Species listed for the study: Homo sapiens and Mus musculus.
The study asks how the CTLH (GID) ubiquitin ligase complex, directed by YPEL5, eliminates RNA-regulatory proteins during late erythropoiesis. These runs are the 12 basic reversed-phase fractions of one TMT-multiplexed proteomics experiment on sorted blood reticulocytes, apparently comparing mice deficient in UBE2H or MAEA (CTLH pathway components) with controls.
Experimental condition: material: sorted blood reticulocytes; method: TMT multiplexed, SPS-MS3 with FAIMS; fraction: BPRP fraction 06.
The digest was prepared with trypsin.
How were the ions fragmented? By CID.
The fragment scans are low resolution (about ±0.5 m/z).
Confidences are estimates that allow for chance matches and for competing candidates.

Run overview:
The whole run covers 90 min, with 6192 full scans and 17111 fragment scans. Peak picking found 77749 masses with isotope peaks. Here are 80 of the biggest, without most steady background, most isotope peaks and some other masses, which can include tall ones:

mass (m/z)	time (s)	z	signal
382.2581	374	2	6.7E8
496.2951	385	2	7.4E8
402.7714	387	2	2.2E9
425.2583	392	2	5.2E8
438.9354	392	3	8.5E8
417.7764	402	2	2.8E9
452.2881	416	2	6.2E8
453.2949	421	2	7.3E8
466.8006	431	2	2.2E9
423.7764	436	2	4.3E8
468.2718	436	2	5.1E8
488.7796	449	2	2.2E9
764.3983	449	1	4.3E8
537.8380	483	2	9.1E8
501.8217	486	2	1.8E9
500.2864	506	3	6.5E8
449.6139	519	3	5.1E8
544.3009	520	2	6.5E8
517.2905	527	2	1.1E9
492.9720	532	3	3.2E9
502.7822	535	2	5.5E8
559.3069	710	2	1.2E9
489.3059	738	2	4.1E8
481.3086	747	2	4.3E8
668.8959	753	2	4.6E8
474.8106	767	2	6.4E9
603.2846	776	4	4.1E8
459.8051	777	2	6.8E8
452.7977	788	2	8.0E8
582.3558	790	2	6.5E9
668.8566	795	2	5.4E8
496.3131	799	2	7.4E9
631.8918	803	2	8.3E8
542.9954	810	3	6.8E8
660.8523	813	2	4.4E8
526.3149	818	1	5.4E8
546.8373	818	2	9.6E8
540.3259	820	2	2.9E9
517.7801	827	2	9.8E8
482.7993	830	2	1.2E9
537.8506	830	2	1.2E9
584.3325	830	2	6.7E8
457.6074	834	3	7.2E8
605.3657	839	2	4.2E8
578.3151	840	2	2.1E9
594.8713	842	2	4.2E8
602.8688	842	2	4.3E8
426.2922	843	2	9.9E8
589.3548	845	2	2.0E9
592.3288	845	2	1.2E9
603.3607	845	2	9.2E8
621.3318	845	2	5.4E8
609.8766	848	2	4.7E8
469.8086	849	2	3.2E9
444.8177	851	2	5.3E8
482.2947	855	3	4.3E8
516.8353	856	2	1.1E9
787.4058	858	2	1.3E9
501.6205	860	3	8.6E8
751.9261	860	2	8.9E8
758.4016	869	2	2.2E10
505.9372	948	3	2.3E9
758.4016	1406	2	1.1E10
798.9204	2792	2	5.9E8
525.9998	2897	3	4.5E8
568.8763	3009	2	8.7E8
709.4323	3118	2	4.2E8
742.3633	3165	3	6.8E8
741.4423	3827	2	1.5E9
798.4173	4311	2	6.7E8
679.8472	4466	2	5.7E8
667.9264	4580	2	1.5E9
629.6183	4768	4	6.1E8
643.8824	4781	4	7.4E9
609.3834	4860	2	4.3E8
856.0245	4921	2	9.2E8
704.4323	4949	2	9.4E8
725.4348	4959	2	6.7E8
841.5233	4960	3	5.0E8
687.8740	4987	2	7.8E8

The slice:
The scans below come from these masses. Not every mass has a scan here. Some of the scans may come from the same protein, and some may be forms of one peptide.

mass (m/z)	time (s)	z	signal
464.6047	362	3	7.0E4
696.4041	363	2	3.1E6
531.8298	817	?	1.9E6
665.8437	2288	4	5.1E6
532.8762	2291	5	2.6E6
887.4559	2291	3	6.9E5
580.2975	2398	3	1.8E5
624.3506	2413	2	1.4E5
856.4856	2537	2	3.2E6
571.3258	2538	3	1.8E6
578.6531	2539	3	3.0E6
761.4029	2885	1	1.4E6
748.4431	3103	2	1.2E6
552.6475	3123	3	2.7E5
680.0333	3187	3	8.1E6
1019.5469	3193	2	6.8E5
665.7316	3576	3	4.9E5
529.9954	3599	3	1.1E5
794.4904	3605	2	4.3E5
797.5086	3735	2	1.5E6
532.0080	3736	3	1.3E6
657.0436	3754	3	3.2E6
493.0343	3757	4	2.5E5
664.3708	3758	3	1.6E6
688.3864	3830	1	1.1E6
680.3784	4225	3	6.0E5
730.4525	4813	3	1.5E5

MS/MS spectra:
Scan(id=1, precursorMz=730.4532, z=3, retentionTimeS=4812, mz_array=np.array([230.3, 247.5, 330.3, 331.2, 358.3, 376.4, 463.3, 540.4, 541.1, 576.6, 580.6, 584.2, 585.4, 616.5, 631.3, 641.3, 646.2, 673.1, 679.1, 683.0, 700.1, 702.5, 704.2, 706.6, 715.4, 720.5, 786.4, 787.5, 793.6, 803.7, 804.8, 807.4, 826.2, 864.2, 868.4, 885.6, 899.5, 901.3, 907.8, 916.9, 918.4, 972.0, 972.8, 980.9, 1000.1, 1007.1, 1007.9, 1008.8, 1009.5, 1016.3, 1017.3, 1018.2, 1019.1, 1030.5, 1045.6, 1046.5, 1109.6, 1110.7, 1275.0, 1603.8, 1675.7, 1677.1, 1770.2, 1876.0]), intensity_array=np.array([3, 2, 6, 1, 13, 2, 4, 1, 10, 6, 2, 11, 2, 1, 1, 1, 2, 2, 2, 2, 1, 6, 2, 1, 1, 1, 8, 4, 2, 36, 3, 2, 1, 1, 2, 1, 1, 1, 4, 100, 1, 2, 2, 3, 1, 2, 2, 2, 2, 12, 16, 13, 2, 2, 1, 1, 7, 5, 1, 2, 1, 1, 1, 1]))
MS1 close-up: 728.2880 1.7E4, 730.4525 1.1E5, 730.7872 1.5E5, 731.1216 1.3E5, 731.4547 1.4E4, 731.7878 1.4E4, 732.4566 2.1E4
Best candidate: (+229.16)-QPEGPSVRPLLPILSK(+229.16) (0.99)
Protein: AP-5 complex subunit zeta-1 (Ap5z1, Q3U829)
Annotation:
m/z 916.9: y15^2+
m/z 803.7: y13^2+
m/z 358.3: b1 or y1-H2O
m/z 584.2: b3
m/z 541.1: b8^2+
m/z 786.4: y5
m/z 1109.6: y8
m/z 330.3: a1
m/z 702.5: b11^2+
m/z 1110.7: y8 iso1
m/z 787.5: y5 iso1
m/z 463.3: y2
m/z 868.4: y14^2+
m/z 646.2: b10^2+

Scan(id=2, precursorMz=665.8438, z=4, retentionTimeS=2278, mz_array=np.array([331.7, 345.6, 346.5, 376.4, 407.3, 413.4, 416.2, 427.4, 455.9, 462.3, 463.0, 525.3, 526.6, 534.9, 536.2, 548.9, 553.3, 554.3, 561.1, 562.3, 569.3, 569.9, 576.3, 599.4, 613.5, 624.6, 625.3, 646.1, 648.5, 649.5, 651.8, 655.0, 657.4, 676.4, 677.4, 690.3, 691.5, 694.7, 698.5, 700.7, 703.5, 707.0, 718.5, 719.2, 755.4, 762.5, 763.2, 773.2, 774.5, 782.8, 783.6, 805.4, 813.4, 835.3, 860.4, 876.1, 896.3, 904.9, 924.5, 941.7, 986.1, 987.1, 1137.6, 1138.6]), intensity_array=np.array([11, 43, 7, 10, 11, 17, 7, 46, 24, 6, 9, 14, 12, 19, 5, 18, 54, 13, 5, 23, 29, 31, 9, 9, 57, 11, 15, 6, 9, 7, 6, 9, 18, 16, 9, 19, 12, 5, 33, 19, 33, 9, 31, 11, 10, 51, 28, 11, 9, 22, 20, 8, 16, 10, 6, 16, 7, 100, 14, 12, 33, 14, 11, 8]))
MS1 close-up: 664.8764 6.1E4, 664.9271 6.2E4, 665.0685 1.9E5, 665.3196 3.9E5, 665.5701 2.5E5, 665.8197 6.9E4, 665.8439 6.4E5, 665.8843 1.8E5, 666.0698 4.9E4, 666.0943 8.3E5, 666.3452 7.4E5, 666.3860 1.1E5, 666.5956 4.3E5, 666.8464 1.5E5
Best candidate: (+229.16)-DAHHYGWEVAQPVQHNWK(+229.16) (0.99)
Protein: Thioredoxin reductase 2, mitochondrial (Txnrd2, Q9JLT4)
Annotation:
m/z 904.9: y13^2+
m/z 613.5: b8^2+
m/z 553.3: b3
m/z 762.5: b11^2+
m/z 427.4: b5^2+
m/z 345.6: b4^2+
m/z 703.5: y15^3+
m/z 986.1: y14^2+
m/z 698.5: b10^2+
m/z 718.5: y10^2+
m/z 569.3: y7^2+
m/z 455.9: b6^2+
m/z 562.3: y2
m/z 782.8: y11^2+
m/z 690.3: b4
m/z 548.9: b7^2+
m/z 813.4: y4
m/z 876.1: y12^2+
m/z 676.4: y3
m/z 924.5: b14^2+ or y5-NH3
m/z 525.3: a3
m/z 554.3: b3 iso1
m/z 407.3: y4^2+
m/z 1137.6: y7
m/z 1138.6: y7 iso1
m/z 416.2: b2
m/z 860.4: b13^2+
m/z 536.2: b3-NH3

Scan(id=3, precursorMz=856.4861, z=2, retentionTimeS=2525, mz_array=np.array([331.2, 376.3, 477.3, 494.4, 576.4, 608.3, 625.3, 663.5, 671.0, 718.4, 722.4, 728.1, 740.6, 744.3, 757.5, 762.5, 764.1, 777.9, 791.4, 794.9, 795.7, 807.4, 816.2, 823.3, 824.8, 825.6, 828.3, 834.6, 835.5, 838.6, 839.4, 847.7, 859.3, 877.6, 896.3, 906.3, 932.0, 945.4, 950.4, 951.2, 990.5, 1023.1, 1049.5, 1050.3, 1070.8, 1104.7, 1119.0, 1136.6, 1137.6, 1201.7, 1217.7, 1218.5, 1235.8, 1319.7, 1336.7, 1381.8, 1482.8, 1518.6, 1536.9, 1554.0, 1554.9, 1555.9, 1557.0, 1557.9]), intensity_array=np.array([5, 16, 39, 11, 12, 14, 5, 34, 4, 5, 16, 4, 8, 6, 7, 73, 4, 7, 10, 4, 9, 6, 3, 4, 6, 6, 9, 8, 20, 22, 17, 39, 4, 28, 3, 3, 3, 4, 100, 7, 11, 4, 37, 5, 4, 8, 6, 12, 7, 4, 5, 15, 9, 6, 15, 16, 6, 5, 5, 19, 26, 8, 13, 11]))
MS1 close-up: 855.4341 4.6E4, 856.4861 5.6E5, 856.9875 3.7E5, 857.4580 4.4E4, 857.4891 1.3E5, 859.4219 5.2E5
Best candidate: (+229.16)-TYNNLDVSVTK(+229.16) (0.99)
Protein: 5'-AMP-activated protein kinase subunit gamma-1 (Prkag1, O54950)
Annotation:
m/z 950.4: b6
m/z 762.5: y5
m/z 847.7: parent-H2O^2+
m/z 477.3: y2
m/z 1049.5: b7
m/z 663.5: y4
m/z 877.6: y6
m/z 835.5: b5
m/z 376.3: y1
m/z 1381.8: y10
m/z 722.4: b4
m/z 1336.7: b10
m/z 1218.5: y9 or b9-NH3
m/z 608.3: b3
m/z 1136.6: b8
m/z 576.4: y3
m/z 990.5: y7
m/z 494.4: b2
m/z 1235.8: b9
m/z 1104.7: y8
m/z 1137.6: b8 iso1
m/z 807.4: a5
m/z 1319.7: b10-NH3
m/z 331.2: b1
m/z 1217.7: b9-H2O
m/z 1201.7: y9-NH3

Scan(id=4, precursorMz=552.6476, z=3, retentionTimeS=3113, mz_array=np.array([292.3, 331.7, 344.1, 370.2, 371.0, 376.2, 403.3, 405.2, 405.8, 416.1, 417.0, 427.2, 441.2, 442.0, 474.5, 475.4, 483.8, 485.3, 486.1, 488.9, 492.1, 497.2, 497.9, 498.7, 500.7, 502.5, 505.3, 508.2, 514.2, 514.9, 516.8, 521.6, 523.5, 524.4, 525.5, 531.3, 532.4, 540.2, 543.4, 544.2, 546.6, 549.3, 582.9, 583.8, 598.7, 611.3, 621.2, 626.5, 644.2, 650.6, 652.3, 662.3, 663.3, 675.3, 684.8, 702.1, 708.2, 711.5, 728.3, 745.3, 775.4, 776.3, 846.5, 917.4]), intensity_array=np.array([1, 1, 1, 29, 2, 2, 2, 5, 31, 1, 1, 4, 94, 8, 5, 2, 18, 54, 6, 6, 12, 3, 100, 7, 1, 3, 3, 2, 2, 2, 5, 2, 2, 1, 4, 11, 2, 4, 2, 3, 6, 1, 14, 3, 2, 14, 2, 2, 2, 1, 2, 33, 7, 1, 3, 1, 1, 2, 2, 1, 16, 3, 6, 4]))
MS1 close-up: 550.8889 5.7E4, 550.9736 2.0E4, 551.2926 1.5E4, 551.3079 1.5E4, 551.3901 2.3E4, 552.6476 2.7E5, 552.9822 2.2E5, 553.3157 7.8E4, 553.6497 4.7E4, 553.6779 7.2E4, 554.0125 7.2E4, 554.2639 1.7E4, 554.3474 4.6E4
Best candidate: (+229.16)-LMHQAALLGGM(+15.99)IR (0.99)
Protein: Thioredoxin reductase 2, mitochondrial (Txnrd2, Q9JLT4)
Annotation:
m/z 497.9: b7^2+
m/z 441.2: b6^2+
m/z 662.3: y6
m/z 405.8: b5^2+
m/z 370.2: b4^2+
m/z 775.4: y7
m/z 611.3: b3 or b10^2+
m/z 582.9: b9^2+
m/z 492.1: y4
m/z 531.3: y5-H2O
m/z 663.3: y6 iso1
m/z 846.5: y8
m/z 917.4: y9
m/z 684.8: b11^2+
m/z 776.3: y7 iso1
m/z 523.5: y10^2+
m/z 532.4: y5-H2O iso1

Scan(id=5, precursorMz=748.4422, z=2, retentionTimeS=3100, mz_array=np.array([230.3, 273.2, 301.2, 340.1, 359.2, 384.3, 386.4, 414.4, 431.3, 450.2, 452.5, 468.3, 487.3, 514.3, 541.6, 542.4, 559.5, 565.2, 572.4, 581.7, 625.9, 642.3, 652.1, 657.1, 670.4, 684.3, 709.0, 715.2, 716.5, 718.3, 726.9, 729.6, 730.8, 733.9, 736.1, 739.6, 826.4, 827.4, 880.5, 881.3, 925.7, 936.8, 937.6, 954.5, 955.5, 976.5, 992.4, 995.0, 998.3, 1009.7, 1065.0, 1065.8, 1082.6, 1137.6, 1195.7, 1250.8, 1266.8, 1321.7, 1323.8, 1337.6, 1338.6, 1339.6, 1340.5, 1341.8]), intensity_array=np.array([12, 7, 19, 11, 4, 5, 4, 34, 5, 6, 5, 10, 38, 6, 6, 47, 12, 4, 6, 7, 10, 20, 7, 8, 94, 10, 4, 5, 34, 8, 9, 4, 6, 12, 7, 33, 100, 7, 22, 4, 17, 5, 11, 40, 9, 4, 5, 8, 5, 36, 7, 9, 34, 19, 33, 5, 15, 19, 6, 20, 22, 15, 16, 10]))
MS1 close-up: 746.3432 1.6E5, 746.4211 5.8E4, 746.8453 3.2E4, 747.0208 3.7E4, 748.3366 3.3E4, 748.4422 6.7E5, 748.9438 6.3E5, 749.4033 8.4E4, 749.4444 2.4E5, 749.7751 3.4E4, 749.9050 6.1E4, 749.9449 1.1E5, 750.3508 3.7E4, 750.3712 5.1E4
Best candidate: (+229.16)-ALQQPLEQLAR (0.99)
Protein: Rho guanine nucleotide exchange factor 40 (Arhgef40, Q3UPH7)
Annotation:
m/z 826.4: y7
m/z 670.4: b4
m/z 542.4: b3
m/z 954.5: y8
m/z 487.3: y4
m/z 1009.7: b7
m/z 414.4: b2
m/z 1082.6: y9
m/z 1195.7: y10
m/z 739.6: parent-H2O^2+
m/z 880.5: b6
m/z 1137.6: b8
m/z 1321.7: b10
m/z 301.2: b1
m/z 955.5: y8 iso1
m/z 827.4: y7 iso1
m/z 273.2: a1
m/z 514.3: a3
m/z 1250.8: b9
m/z 359.2: y3
m/z 881.3: b6 iso1

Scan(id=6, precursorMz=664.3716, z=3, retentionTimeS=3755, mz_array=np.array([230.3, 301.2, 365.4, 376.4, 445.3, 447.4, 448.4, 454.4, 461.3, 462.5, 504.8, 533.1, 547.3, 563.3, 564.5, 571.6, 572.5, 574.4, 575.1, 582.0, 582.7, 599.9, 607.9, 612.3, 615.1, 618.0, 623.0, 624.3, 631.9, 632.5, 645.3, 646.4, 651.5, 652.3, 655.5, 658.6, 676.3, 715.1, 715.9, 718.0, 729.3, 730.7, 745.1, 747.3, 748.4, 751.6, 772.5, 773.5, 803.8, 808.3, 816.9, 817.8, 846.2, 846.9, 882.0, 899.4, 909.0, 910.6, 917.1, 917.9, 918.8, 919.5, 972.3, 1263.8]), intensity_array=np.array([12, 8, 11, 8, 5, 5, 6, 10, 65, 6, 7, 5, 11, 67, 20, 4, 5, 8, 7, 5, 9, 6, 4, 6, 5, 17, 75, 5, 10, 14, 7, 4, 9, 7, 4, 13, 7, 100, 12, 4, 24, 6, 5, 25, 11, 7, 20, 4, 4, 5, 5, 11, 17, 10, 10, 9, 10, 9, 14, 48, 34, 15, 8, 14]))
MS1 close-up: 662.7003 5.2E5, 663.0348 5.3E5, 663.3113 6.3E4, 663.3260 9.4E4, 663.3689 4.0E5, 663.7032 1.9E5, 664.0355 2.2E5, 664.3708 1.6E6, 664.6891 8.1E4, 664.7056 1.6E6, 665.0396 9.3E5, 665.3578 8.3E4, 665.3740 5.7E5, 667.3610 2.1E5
Best candidate: (+229.16)-AFDLAPPEAVPQQK(+229.16) with a sodium ion in place of a proton (+21.982 Da); the site is not settled (0.90)
Protein: Phosphopentomutase (Pgm2, Q7TSV4)
Annotation:
m/z 715.1: y11^2+
m/z 623.0: y9^2+
m/z 563.3: b3
m/z 747.3: b5
m/z 729.3: y4
m/z 772.5: y12^2+
m/z 846.2: y13^2+
m/z 632.5: y3
m/z 748.4: b5 iso1
m/z 365.4: y4^2+
m/z 631.9: b10^2+
m/z 582.7: b9^2+
m/z 899.4: y6
m/z 376.4: y1
m/z 574.4: y8^2+
m/z 301.2: b1
m/z 676.3: b4
m/z 448.4: b2
m/z 808.3: b13^2+

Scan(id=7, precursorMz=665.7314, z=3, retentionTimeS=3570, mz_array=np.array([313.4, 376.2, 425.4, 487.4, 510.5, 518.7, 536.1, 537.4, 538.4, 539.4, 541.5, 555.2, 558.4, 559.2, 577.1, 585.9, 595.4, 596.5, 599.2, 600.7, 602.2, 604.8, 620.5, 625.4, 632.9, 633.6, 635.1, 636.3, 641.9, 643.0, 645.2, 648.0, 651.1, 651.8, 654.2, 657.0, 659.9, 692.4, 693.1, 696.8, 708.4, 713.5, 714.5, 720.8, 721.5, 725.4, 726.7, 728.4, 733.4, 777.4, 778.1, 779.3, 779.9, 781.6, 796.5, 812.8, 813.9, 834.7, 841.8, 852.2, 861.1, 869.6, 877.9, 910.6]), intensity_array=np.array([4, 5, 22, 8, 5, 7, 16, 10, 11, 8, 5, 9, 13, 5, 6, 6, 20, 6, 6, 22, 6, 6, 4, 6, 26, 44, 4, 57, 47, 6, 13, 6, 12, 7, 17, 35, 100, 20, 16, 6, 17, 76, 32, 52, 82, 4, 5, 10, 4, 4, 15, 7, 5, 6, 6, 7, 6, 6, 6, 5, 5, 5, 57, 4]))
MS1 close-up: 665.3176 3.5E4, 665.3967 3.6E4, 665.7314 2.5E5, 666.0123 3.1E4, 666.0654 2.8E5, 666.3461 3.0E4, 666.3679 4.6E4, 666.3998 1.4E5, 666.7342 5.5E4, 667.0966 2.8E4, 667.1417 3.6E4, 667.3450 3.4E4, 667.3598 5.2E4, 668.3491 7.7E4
Best candidate: QLEALGLAEK(+229.16)PQLVTR (0.99)
Protein: Synaptojanin-1 (Synj1, Q8CHC4)
Annotation:
m/z 659.9: parent-H2O^3+
m/z 713.5: y6
m/z 636.3: y9^2+
m/z 877.9: y14^2+
m/z 720.8: y11^2+
m/z 641.9: b10^2+
m/z 714.5: y6 iso1
m/z 632.9: b10-H2O^2+
m/z 600.7: y8^2+
m/z 595.4: b6-NH3
m/z 692.4: y10^2+
m/z 708.4: b7-NH3
m/z 536.1: y7^2+
m/z 538.4: b5-NH3
m/z 537.4: b5-H2O
m/z 555.2: b5
m/z 596.5: b6-NH3 iso1
m/z 796.5: b8
m/z 777.4: y12^2+
m/z 725.4: b7

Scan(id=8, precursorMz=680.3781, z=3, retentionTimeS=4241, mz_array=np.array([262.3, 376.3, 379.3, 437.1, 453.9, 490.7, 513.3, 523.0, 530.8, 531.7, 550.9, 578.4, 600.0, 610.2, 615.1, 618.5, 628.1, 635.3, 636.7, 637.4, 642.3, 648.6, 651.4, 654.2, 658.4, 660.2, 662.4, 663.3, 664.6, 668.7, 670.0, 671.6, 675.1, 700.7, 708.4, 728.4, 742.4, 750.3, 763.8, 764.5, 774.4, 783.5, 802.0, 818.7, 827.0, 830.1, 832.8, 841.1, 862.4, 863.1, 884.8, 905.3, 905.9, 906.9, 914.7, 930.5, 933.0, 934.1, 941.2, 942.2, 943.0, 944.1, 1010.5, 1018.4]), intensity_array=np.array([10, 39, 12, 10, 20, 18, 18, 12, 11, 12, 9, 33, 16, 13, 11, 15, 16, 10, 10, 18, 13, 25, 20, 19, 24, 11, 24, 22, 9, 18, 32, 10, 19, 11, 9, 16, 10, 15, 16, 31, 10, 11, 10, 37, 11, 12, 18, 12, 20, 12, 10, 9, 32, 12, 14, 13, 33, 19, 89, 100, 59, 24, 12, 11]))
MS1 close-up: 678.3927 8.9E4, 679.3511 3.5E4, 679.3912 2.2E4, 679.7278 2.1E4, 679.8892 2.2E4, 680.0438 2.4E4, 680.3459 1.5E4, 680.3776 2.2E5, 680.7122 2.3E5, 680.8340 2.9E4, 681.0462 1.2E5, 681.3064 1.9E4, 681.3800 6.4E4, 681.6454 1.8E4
Best candidate: (+229.16)-SALVQIYELEEHK(+229.16) + a sodium ion in place of a proton (+21.982 Da) (site open) (0.40) or other (0.60)
Protein: 5'-AMP-activated protein kinase subunit gamma-1 (Prkag1, O54950), if the peptide is right
Annotation:
m/z 376.3: y1
m/z 578.4: b8^2+
m/z 513.3: y2
m/z 832.8: b12^2+
m/z 728.4: b5
m/z 600.0: y7^2+
m/z 642.3: y3

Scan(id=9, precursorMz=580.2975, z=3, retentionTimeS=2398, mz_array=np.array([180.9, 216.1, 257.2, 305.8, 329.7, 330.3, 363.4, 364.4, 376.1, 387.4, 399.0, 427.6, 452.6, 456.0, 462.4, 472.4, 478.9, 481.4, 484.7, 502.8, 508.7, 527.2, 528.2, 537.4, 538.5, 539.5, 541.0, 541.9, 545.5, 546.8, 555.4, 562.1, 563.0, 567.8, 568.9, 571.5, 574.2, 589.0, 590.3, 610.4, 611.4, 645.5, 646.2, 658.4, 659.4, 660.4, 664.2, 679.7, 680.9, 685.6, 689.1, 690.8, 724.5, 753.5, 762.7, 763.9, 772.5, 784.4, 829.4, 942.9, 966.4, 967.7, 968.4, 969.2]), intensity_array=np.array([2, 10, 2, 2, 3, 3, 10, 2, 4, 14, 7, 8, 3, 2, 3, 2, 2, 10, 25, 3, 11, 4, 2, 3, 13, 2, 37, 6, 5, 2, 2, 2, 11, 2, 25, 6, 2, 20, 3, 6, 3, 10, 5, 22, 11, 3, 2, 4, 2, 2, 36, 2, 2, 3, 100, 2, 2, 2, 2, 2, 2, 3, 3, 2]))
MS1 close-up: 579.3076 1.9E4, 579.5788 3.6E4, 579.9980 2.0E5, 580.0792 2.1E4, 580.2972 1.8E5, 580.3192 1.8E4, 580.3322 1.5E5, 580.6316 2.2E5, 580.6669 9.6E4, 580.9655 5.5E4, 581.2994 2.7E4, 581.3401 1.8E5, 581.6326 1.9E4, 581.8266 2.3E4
Best candidate: SQFSLTNGMYPHK(+229.16) (0.99)
Protein: Large ribosomal subunit protein eL6 (Rpl6, P47911)
Annotation:
m/z 762.7: y11^2+
m/z 689.1: y10^2+
m/z 589.0: y8^2+
m/z 387.4: y4^2+
m/z 538.5: y7^2+
m/z 563.0: b5
m/z 508.7: y11^3+
m/z 216.1: b2
m/z 645.5: y9^2+
m/z 481.4: y6^2+
m/z 610.4: y3
m/z 376.1: y1
m/z 611.4: y3 iso1
m/z 305.8: y3^2+
m/z 257.2: y2^2+
m/z 966.4: b9

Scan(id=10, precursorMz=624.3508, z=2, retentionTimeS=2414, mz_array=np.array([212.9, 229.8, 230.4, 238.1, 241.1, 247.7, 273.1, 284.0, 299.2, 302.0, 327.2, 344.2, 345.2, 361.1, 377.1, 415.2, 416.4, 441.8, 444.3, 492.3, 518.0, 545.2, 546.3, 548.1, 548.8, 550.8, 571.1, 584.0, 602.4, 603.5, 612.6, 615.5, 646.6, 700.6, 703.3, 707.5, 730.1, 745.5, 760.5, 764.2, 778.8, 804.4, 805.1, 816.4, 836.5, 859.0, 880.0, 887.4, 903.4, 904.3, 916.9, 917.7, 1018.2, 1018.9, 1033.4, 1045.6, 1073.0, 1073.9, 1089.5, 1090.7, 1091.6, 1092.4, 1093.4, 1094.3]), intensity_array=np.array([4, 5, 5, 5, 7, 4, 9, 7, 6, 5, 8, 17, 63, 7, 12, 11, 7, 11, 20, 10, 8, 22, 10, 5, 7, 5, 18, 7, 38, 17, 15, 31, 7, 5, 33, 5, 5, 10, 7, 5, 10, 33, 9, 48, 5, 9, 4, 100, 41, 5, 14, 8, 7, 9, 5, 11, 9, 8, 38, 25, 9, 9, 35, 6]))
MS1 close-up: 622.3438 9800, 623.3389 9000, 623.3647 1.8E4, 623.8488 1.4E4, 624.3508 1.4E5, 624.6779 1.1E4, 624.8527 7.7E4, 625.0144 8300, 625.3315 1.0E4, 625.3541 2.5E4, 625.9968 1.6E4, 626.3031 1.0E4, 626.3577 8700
Best candidate: (+229.16)-DVTTGIAWR (0.99)
Protein: GATOR2 complex protein WDR24 (Wdr24, Q8CFJ9)
Annotation:
m/z 887.4: b7
m/z 345.2: b1
m/z 816.4: b6
m/z 903.4: y8
m/z 602.4: y5
m/z 703.3: y6
m/z 804.4: y7
m/z 615.5: parent-H2O^2+
m/z 545.2: b3 or y4
m/z 444.3: b2
m/z 603.5: y5 iso1
m/z 415.2: y3-NH3
m/z 273.1: y4^2+
m/z 361.1: y2
m/z 904.3: y8 iso1

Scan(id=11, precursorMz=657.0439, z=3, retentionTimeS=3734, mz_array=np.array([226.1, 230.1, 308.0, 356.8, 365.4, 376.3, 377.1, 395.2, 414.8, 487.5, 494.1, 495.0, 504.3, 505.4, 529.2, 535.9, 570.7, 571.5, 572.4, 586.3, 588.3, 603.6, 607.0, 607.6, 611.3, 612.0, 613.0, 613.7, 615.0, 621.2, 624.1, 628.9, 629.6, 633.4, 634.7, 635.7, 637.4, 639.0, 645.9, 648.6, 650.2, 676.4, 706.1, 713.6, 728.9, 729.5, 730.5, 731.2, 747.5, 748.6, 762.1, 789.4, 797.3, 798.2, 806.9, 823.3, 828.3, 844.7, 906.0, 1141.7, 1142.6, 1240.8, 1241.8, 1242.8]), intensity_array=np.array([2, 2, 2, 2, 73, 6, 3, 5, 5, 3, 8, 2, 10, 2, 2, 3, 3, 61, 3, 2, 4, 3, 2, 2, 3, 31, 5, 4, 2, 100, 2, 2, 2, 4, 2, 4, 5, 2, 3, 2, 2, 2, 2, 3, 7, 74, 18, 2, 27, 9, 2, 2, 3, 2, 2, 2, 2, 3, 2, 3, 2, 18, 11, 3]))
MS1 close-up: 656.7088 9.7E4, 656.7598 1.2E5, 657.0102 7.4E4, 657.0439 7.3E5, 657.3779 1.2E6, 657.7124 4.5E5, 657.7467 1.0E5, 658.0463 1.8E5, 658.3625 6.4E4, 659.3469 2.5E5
Relative to scan 6, the neutral mass is about 21.98 Da lighter. Recurring here: scan 6's b4, b5, y1, y4 and y4^2+. Moved by the same mass, divided by the ion's charge: scan 6's b9^2+ to 571.5, b10^2+ to 621.2, y9^2+ to 612.0.
Best candidate: (+229.16)-AFDLAPPEAVPQQK(+229.16) (0.99)
Protein: Phosphopentomutase (Pgm2, Q7TSV4)
Annotation:
m/z 621.2: b10^2+
m/z 729.5: y4
m/z 365.4: y4^2+
m/z 571.5: b9^2+
m/z 612.0: y9^2+
m/z 747.5: b5
m/z 730.5: y4 iso1
m/z 1240.8: b10
m/z 1241.8: b10 iso1
m/z 504.3: y2
m/z 748.6: b5 iso1
m/z 376.3: y1
m/z 414.8: y5^2+
m/z 1141.7: b9
m/z 535.9: b8^2+
m/z 1142.6: b9 iso1
m/z 676.4: b4
m/z 505.4: y2 iso1

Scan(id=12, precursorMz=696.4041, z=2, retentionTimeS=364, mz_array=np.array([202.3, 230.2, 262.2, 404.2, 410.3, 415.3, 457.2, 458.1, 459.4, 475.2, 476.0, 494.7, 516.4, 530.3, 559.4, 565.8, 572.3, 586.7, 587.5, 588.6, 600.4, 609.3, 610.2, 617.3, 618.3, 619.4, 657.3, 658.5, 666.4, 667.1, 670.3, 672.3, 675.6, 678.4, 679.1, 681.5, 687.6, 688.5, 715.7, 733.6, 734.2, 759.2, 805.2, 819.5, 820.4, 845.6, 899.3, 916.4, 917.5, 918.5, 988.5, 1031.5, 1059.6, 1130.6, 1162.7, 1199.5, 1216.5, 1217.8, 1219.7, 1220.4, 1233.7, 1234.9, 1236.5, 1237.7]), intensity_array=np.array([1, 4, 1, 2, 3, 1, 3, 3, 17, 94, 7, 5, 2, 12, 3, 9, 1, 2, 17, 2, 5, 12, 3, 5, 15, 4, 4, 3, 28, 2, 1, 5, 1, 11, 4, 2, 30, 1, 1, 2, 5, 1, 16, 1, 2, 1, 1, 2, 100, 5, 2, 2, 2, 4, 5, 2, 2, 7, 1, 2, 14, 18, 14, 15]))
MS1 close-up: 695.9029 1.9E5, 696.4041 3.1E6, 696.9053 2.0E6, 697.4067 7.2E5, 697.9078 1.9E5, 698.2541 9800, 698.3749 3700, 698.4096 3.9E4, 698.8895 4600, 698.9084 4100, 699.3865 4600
Best candidate: (+229.16)-K(+229.16)AGSDAAASR (0.99)
Protein: Large ribosomal subunit protein eL6 (Rpl6, P47911)
Annotation:
m/z 917.5: b5
m/z 475.2: y5
m/z 459.4: b5^2+
m/z 587.5: b1
m/z 805.2: y9
m/z 530.3: b7^2+
m/z 609.3: b9^2+
m/z 565.8: b8^2+
m/z 1217.8: b9
m/z 476.0: y5 iso1
m/z 918.5: b5 iso1
m/z 734.2: y8
m/z 1130.6: b8
m/z 457.2: y5-H2O
m/z 559.4: a1
m/z 1059.6: b7
m/z 404.2: y4
m/z 588.6: b1 iso1

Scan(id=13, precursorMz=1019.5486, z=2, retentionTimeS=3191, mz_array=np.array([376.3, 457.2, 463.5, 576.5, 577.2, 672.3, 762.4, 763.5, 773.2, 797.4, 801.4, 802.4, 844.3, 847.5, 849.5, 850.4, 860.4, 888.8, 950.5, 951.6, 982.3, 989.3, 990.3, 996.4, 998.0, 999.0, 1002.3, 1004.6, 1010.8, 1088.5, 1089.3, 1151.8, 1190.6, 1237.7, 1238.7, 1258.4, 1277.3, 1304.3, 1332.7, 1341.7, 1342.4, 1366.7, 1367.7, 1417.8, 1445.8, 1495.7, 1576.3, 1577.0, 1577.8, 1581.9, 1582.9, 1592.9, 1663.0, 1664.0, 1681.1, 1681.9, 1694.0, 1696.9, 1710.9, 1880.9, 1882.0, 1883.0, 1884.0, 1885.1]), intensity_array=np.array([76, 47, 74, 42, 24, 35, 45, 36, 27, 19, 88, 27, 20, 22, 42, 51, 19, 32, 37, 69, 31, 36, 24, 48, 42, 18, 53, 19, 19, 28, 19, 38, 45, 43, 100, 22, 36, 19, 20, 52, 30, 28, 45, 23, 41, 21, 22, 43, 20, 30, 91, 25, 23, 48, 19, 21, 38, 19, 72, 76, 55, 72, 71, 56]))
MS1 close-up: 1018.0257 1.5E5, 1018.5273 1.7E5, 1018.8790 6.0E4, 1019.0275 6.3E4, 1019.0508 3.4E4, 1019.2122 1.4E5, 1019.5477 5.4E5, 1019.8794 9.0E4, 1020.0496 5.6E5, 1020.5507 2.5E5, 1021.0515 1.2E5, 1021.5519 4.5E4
Best candidate: (+229.16)-VQSQESEATSWLSK(+229.16) (0.99)
Protein: Synaptojanin-1 (Synj1, Q8CHC4)
Annotation:
m/z 801.4: b5
m/z 376.3: y1
m/z 463.5: y2
m/z 457.2: b2
m/z 762.4: y4
m/z 1237.7: y9
m/z 849.5: y5
m/z 576.5: y3
m/z 950.5: y6
m/z 672.3: b4
m/z 1581.9: y12
m/z 1088.5: b8
m/z 1366.7: y10
m/z 802.4: b5 iso1
m/z 773.2: a5
m/z 1663.0: b13
m/z 1258.4: b10-H2O
m/z 1004.6: y7-NH3
m/z 860.4: a6
m/z 1010.8: parent-H2O^2+

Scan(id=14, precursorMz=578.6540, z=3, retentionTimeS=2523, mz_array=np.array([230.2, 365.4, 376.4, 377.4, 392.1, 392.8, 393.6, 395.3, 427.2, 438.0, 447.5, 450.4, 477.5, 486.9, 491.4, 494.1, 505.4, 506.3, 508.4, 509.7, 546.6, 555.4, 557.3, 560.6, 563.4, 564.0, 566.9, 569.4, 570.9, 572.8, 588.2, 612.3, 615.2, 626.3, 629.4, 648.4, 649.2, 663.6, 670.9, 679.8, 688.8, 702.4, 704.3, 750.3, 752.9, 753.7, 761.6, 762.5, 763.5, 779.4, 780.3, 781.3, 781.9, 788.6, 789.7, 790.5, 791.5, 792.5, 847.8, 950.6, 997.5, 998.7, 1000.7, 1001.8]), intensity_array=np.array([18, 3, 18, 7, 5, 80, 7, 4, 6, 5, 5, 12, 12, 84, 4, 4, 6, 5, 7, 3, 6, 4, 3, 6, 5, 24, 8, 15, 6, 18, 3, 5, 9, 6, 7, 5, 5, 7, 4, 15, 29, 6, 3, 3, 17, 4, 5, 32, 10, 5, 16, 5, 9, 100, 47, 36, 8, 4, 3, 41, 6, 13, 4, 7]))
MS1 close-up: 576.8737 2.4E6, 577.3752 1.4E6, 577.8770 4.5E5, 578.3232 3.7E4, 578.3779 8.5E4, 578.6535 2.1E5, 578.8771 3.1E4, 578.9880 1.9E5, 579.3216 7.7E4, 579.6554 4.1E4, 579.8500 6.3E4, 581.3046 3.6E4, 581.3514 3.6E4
Best candidate: (+229.16)-TYNNLDVSVTK(+229.16) with a sodium ion in place of a proton (+21.982 Da); the site is not settled (0.40) or other (0.60)
Protein: 5'-AMP-activated protein kinase subunit gamma-1 (Prkag1, O54950), if the peptide is right
Annotation:
m/z 486.9: b6^2+
m/z 762.5: y5
m/z 564.0: y8^2+
m/z 572.8: parent-H2O^3+
m/z 376.4: y1
m/z 679.8: b10^2+
m/z 477.5: y2
m/z 450.4: y6^2+
m/z 763.5: y5 iso1
m/z 629.4: b9^2+
m/z 663.6: y4
m/z 702.4: y10^2+

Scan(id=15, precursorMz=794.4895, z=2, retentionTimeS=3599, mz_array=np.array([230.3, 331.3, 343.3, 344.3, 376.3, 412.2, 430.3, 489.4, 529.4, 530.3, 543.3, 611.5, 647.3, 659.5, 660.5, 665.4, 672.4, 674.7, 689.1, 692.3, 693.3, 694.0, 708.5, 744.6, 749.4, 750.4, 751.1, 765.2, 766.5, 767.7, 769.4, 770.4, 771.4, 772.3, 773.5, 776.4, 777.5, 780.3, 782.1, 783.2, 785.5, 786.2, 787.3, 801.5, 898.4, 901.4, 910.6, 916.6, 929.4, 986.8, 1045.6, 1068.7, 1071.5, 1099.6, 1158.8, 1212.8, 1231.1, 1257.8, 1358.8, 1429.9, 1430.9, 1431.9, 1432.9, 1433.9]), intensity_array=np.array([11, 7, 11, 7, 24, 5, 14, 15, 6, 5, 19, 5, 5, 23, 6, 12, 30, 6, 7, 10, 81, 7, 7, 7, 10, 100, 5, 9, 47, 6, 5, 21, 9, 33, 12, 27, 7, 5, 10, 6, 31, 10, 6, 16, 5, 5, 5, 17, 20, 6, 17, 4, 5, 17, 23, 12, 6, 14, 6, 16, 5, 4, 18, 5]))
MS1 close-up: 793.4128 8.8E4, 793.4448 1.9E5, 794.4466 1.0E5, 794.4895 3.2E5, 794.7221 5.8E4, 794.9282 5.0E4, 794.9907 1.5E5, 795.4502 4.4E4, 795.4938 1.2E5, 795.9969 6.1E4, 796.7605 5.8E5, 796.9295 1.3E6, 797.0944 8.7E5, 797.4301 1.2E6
Best candidate: (+229.16)-TVLEEQGLLK(+229.16) (0.99)
Protein: Condensin-2 complex subunit D3 (Ncapd3, Q6ZQK0)
Annotation:
m/z 785.5: parent-H2O^2+
m/z 672.4: b4
m/z 376.3: y1
m/z 1158.8: y8
m/z 659.5: y4
m/z 929.4: b6
m/z 543.3: b3
m/z 916.6: y6
m/z 1045.6: y7
m/z 1099.6: b8
m/z 801.5: b5
m/z 489.4: y2
m/z 1257.8: y9
m/z 430.3: b2
m/z 1212.8: b9
m/z 331.3: b1
m/z 660.5: y4 iso1
m/z 769.4: y5-H2O
m/z 412.2: b2-H2O

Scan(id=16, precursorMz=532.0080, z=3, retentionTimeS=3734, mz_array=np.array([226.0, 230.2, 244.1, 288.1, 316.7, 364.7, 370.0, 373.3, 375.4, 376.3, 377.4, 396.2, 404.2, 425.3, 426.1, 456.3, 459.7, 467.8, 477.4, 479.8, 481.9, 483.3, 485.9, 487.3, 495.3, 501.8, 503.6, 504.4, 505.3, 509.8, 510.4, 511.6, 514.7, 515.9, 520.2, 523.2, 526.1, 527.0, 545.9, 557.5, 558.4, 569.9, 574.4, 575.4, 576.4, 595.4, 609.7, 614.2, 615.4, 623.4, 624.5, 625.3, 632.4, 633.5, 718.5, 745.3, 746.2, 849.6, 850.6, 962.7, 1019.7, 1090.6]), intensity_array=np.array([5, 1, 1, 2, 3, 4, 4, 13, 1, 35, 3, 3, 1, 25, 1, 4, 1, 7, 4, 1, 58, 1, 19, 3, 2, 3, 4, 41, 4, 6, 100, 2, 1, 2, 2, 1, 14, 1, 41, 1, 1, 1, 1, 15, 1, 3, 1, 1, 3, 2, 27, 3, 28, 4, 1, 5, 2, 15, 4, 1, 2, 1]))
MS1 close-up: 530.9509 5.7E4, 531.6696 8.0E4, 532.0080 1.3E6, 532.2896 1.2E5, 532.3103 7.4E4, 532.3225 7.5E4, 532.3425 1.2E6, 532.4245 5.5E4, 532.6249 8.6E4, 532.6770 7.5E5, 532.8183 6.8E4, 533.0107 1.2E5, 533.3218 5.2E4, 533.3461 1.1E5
Best candidate: (+229.16)-ILPAPQLGAQK(+229.16) (0.99)
Protein: BCAS3 microtubule associated cell migration factor (Bcas3, Q8CCN5)
Annotation:
m/z 510.4: b8^2+
m/z 481.9: b7^2+
m/z 545.9: b9^2+
m/z 504.4: y2
m/z 376.3: y1
m/z 632.4: y4
m/z 624.5: b4
m/z 425.3: b6^2+
m/z 485.9: y7^2+
m/z 849.6: b6
m/z 575.4: y3
m/z 526.1: parent-H2O^3+
m/z 373.3: y5^2+
m/z 850.6: b6 iso1
m/z 633.5: y4 iso1
m/z 505.3: y2 iso1
m/z 456.3: b2
m/z 316.7: y4^2+
m/z 615.4: y4-NH3
m/z 377.4: y1 iso1
m/z 487.3: y2-NH3
m/z 288.1: y3^2+
m/z 962.7: b7
m/z 576.4: y3 iso1

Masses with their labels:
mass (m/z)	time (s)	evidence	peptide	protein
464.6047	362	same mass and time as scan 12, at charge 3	(+229.16)-K(+229.16)AGSDAAASR	Rpl6
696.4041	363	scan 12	(+229.16)-K(+229.16)AGSDAAASR	Rpl6
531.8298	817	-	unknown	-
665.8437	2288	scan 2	(+229.16)-DAHHYGWEVAQPVQHNWK(+229.16)	Txnrd2
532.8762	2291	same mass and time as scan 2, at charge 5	(+229.16)-DAHHYGWEVAQPVQHNWK(+229.16)	Txnrd2
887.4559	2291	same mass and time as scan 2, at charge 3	(+229.16)-DAHHYGWEVAQPVQHNWK(+229.16)	Txnrd2
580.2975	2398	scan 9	SQFSLTNGMYPHK(+229.16)	Rpl6
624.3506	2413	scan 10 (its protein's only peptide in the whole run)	(+229.16)-DVTTGIAWR	Wdr24 (rests on one peptide)
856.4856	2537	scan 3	(+229.16)-TYNNLDVSVTK(+229.16)	Prkag1
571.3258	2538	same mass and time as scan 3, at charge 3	(+229.16)-TYNNLDVSVTK(+229.16)	Prkag1
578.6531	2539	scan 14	(+229.16)-TYNNLDVSVTK(+229.16) plus a sodium ion in place of a proton (+21.982 Da), site not determined (only a guess)	Prkag1, if the peptide is right
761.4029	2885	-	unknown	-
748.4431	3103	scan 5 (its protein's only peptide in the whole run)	(+229.16)-ALQQPLEQLAR	Arhgef40 (rests on one peptide)
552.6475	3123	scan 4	(+229.16)-LMHQAALLGGM(+15.99)IR	Txnrd2
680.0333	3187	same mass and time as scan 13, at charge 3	(+229.16)-VQSQESEATSWLSK(+229.16)	Synj1
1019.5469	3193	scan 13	(+229.16)-VQSQESEATSWLSK(+229.16)	Synj1
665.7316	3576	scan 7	QLEALGLAEK(+229.16)PQLVTR	Synj1
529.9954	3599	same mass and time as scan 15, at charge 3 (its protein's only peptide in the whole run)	(+229.16)-TVLEEQGLLK(+229.16)	Ncapd3 (rests on one peptide)
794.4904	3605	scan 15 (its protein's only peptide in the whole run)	(+229.16)-TVLEEQGLLK(+229.16)	Ncapd3 (rests on one peptide)
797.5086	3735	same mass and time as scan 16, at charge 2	(+229.16)-ILPAPQLGAQK(+229.16)	Bcas3
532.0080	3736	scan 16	(+229.16)-ILPAPQLGAQK(+229.16)	Bcas3
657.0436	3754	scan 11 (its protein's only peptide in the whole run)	(+229.16)-AFDLAPPEAVPQQK(+229.16)	Pgm2 (rests on one peptide)
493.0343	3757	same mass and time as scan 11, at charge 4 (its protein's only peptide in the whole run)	(+229.16)-AFDLAPPEAVPQQK(+229.16)	Pgm2 (rests on one peptide)
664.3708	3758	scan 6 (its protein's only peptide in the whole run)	(+229.16)-AFDLAPPEAVPQQK(+229.16), carrying a sodium ion in place of a proton (+21.982 Da) at an undetermined site	Pgm2 (rests on one peptide)
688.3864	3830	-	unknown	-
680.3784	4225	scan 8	(+229.16)-SALVQIYELEEHK(+229.16) + a sodium ion in place of a proton (+21.982 Da) (site open) (only a guess)	Prkag1, if the peptide is right
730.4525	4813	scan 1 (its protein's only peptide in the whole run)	(+229.16)-QPEGPSVRPLLPILSK(+229.16)	Ap5z1 (rests on one peptide)

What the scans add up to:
- Scans 2 and 4: 2 peptides of Thioredoxin reductase 2, mitochondrial (Txnrd2, Q9JLT4). These scans cover residues 96-126 of its 524 residues.
- Scans 7 and 13: 2 peptides of Synaptojanin-1 (Synj1, Q8CHC4). These scans cover residues 405-420 and 1425-1438 of its 1574 residues.
- Scans 9 and 12: 2 peptides of Large ribosomal subunit protein eL6 (Rpl6, P47911). These scans cover residues 18-27 and 281-293 of its 296 residues.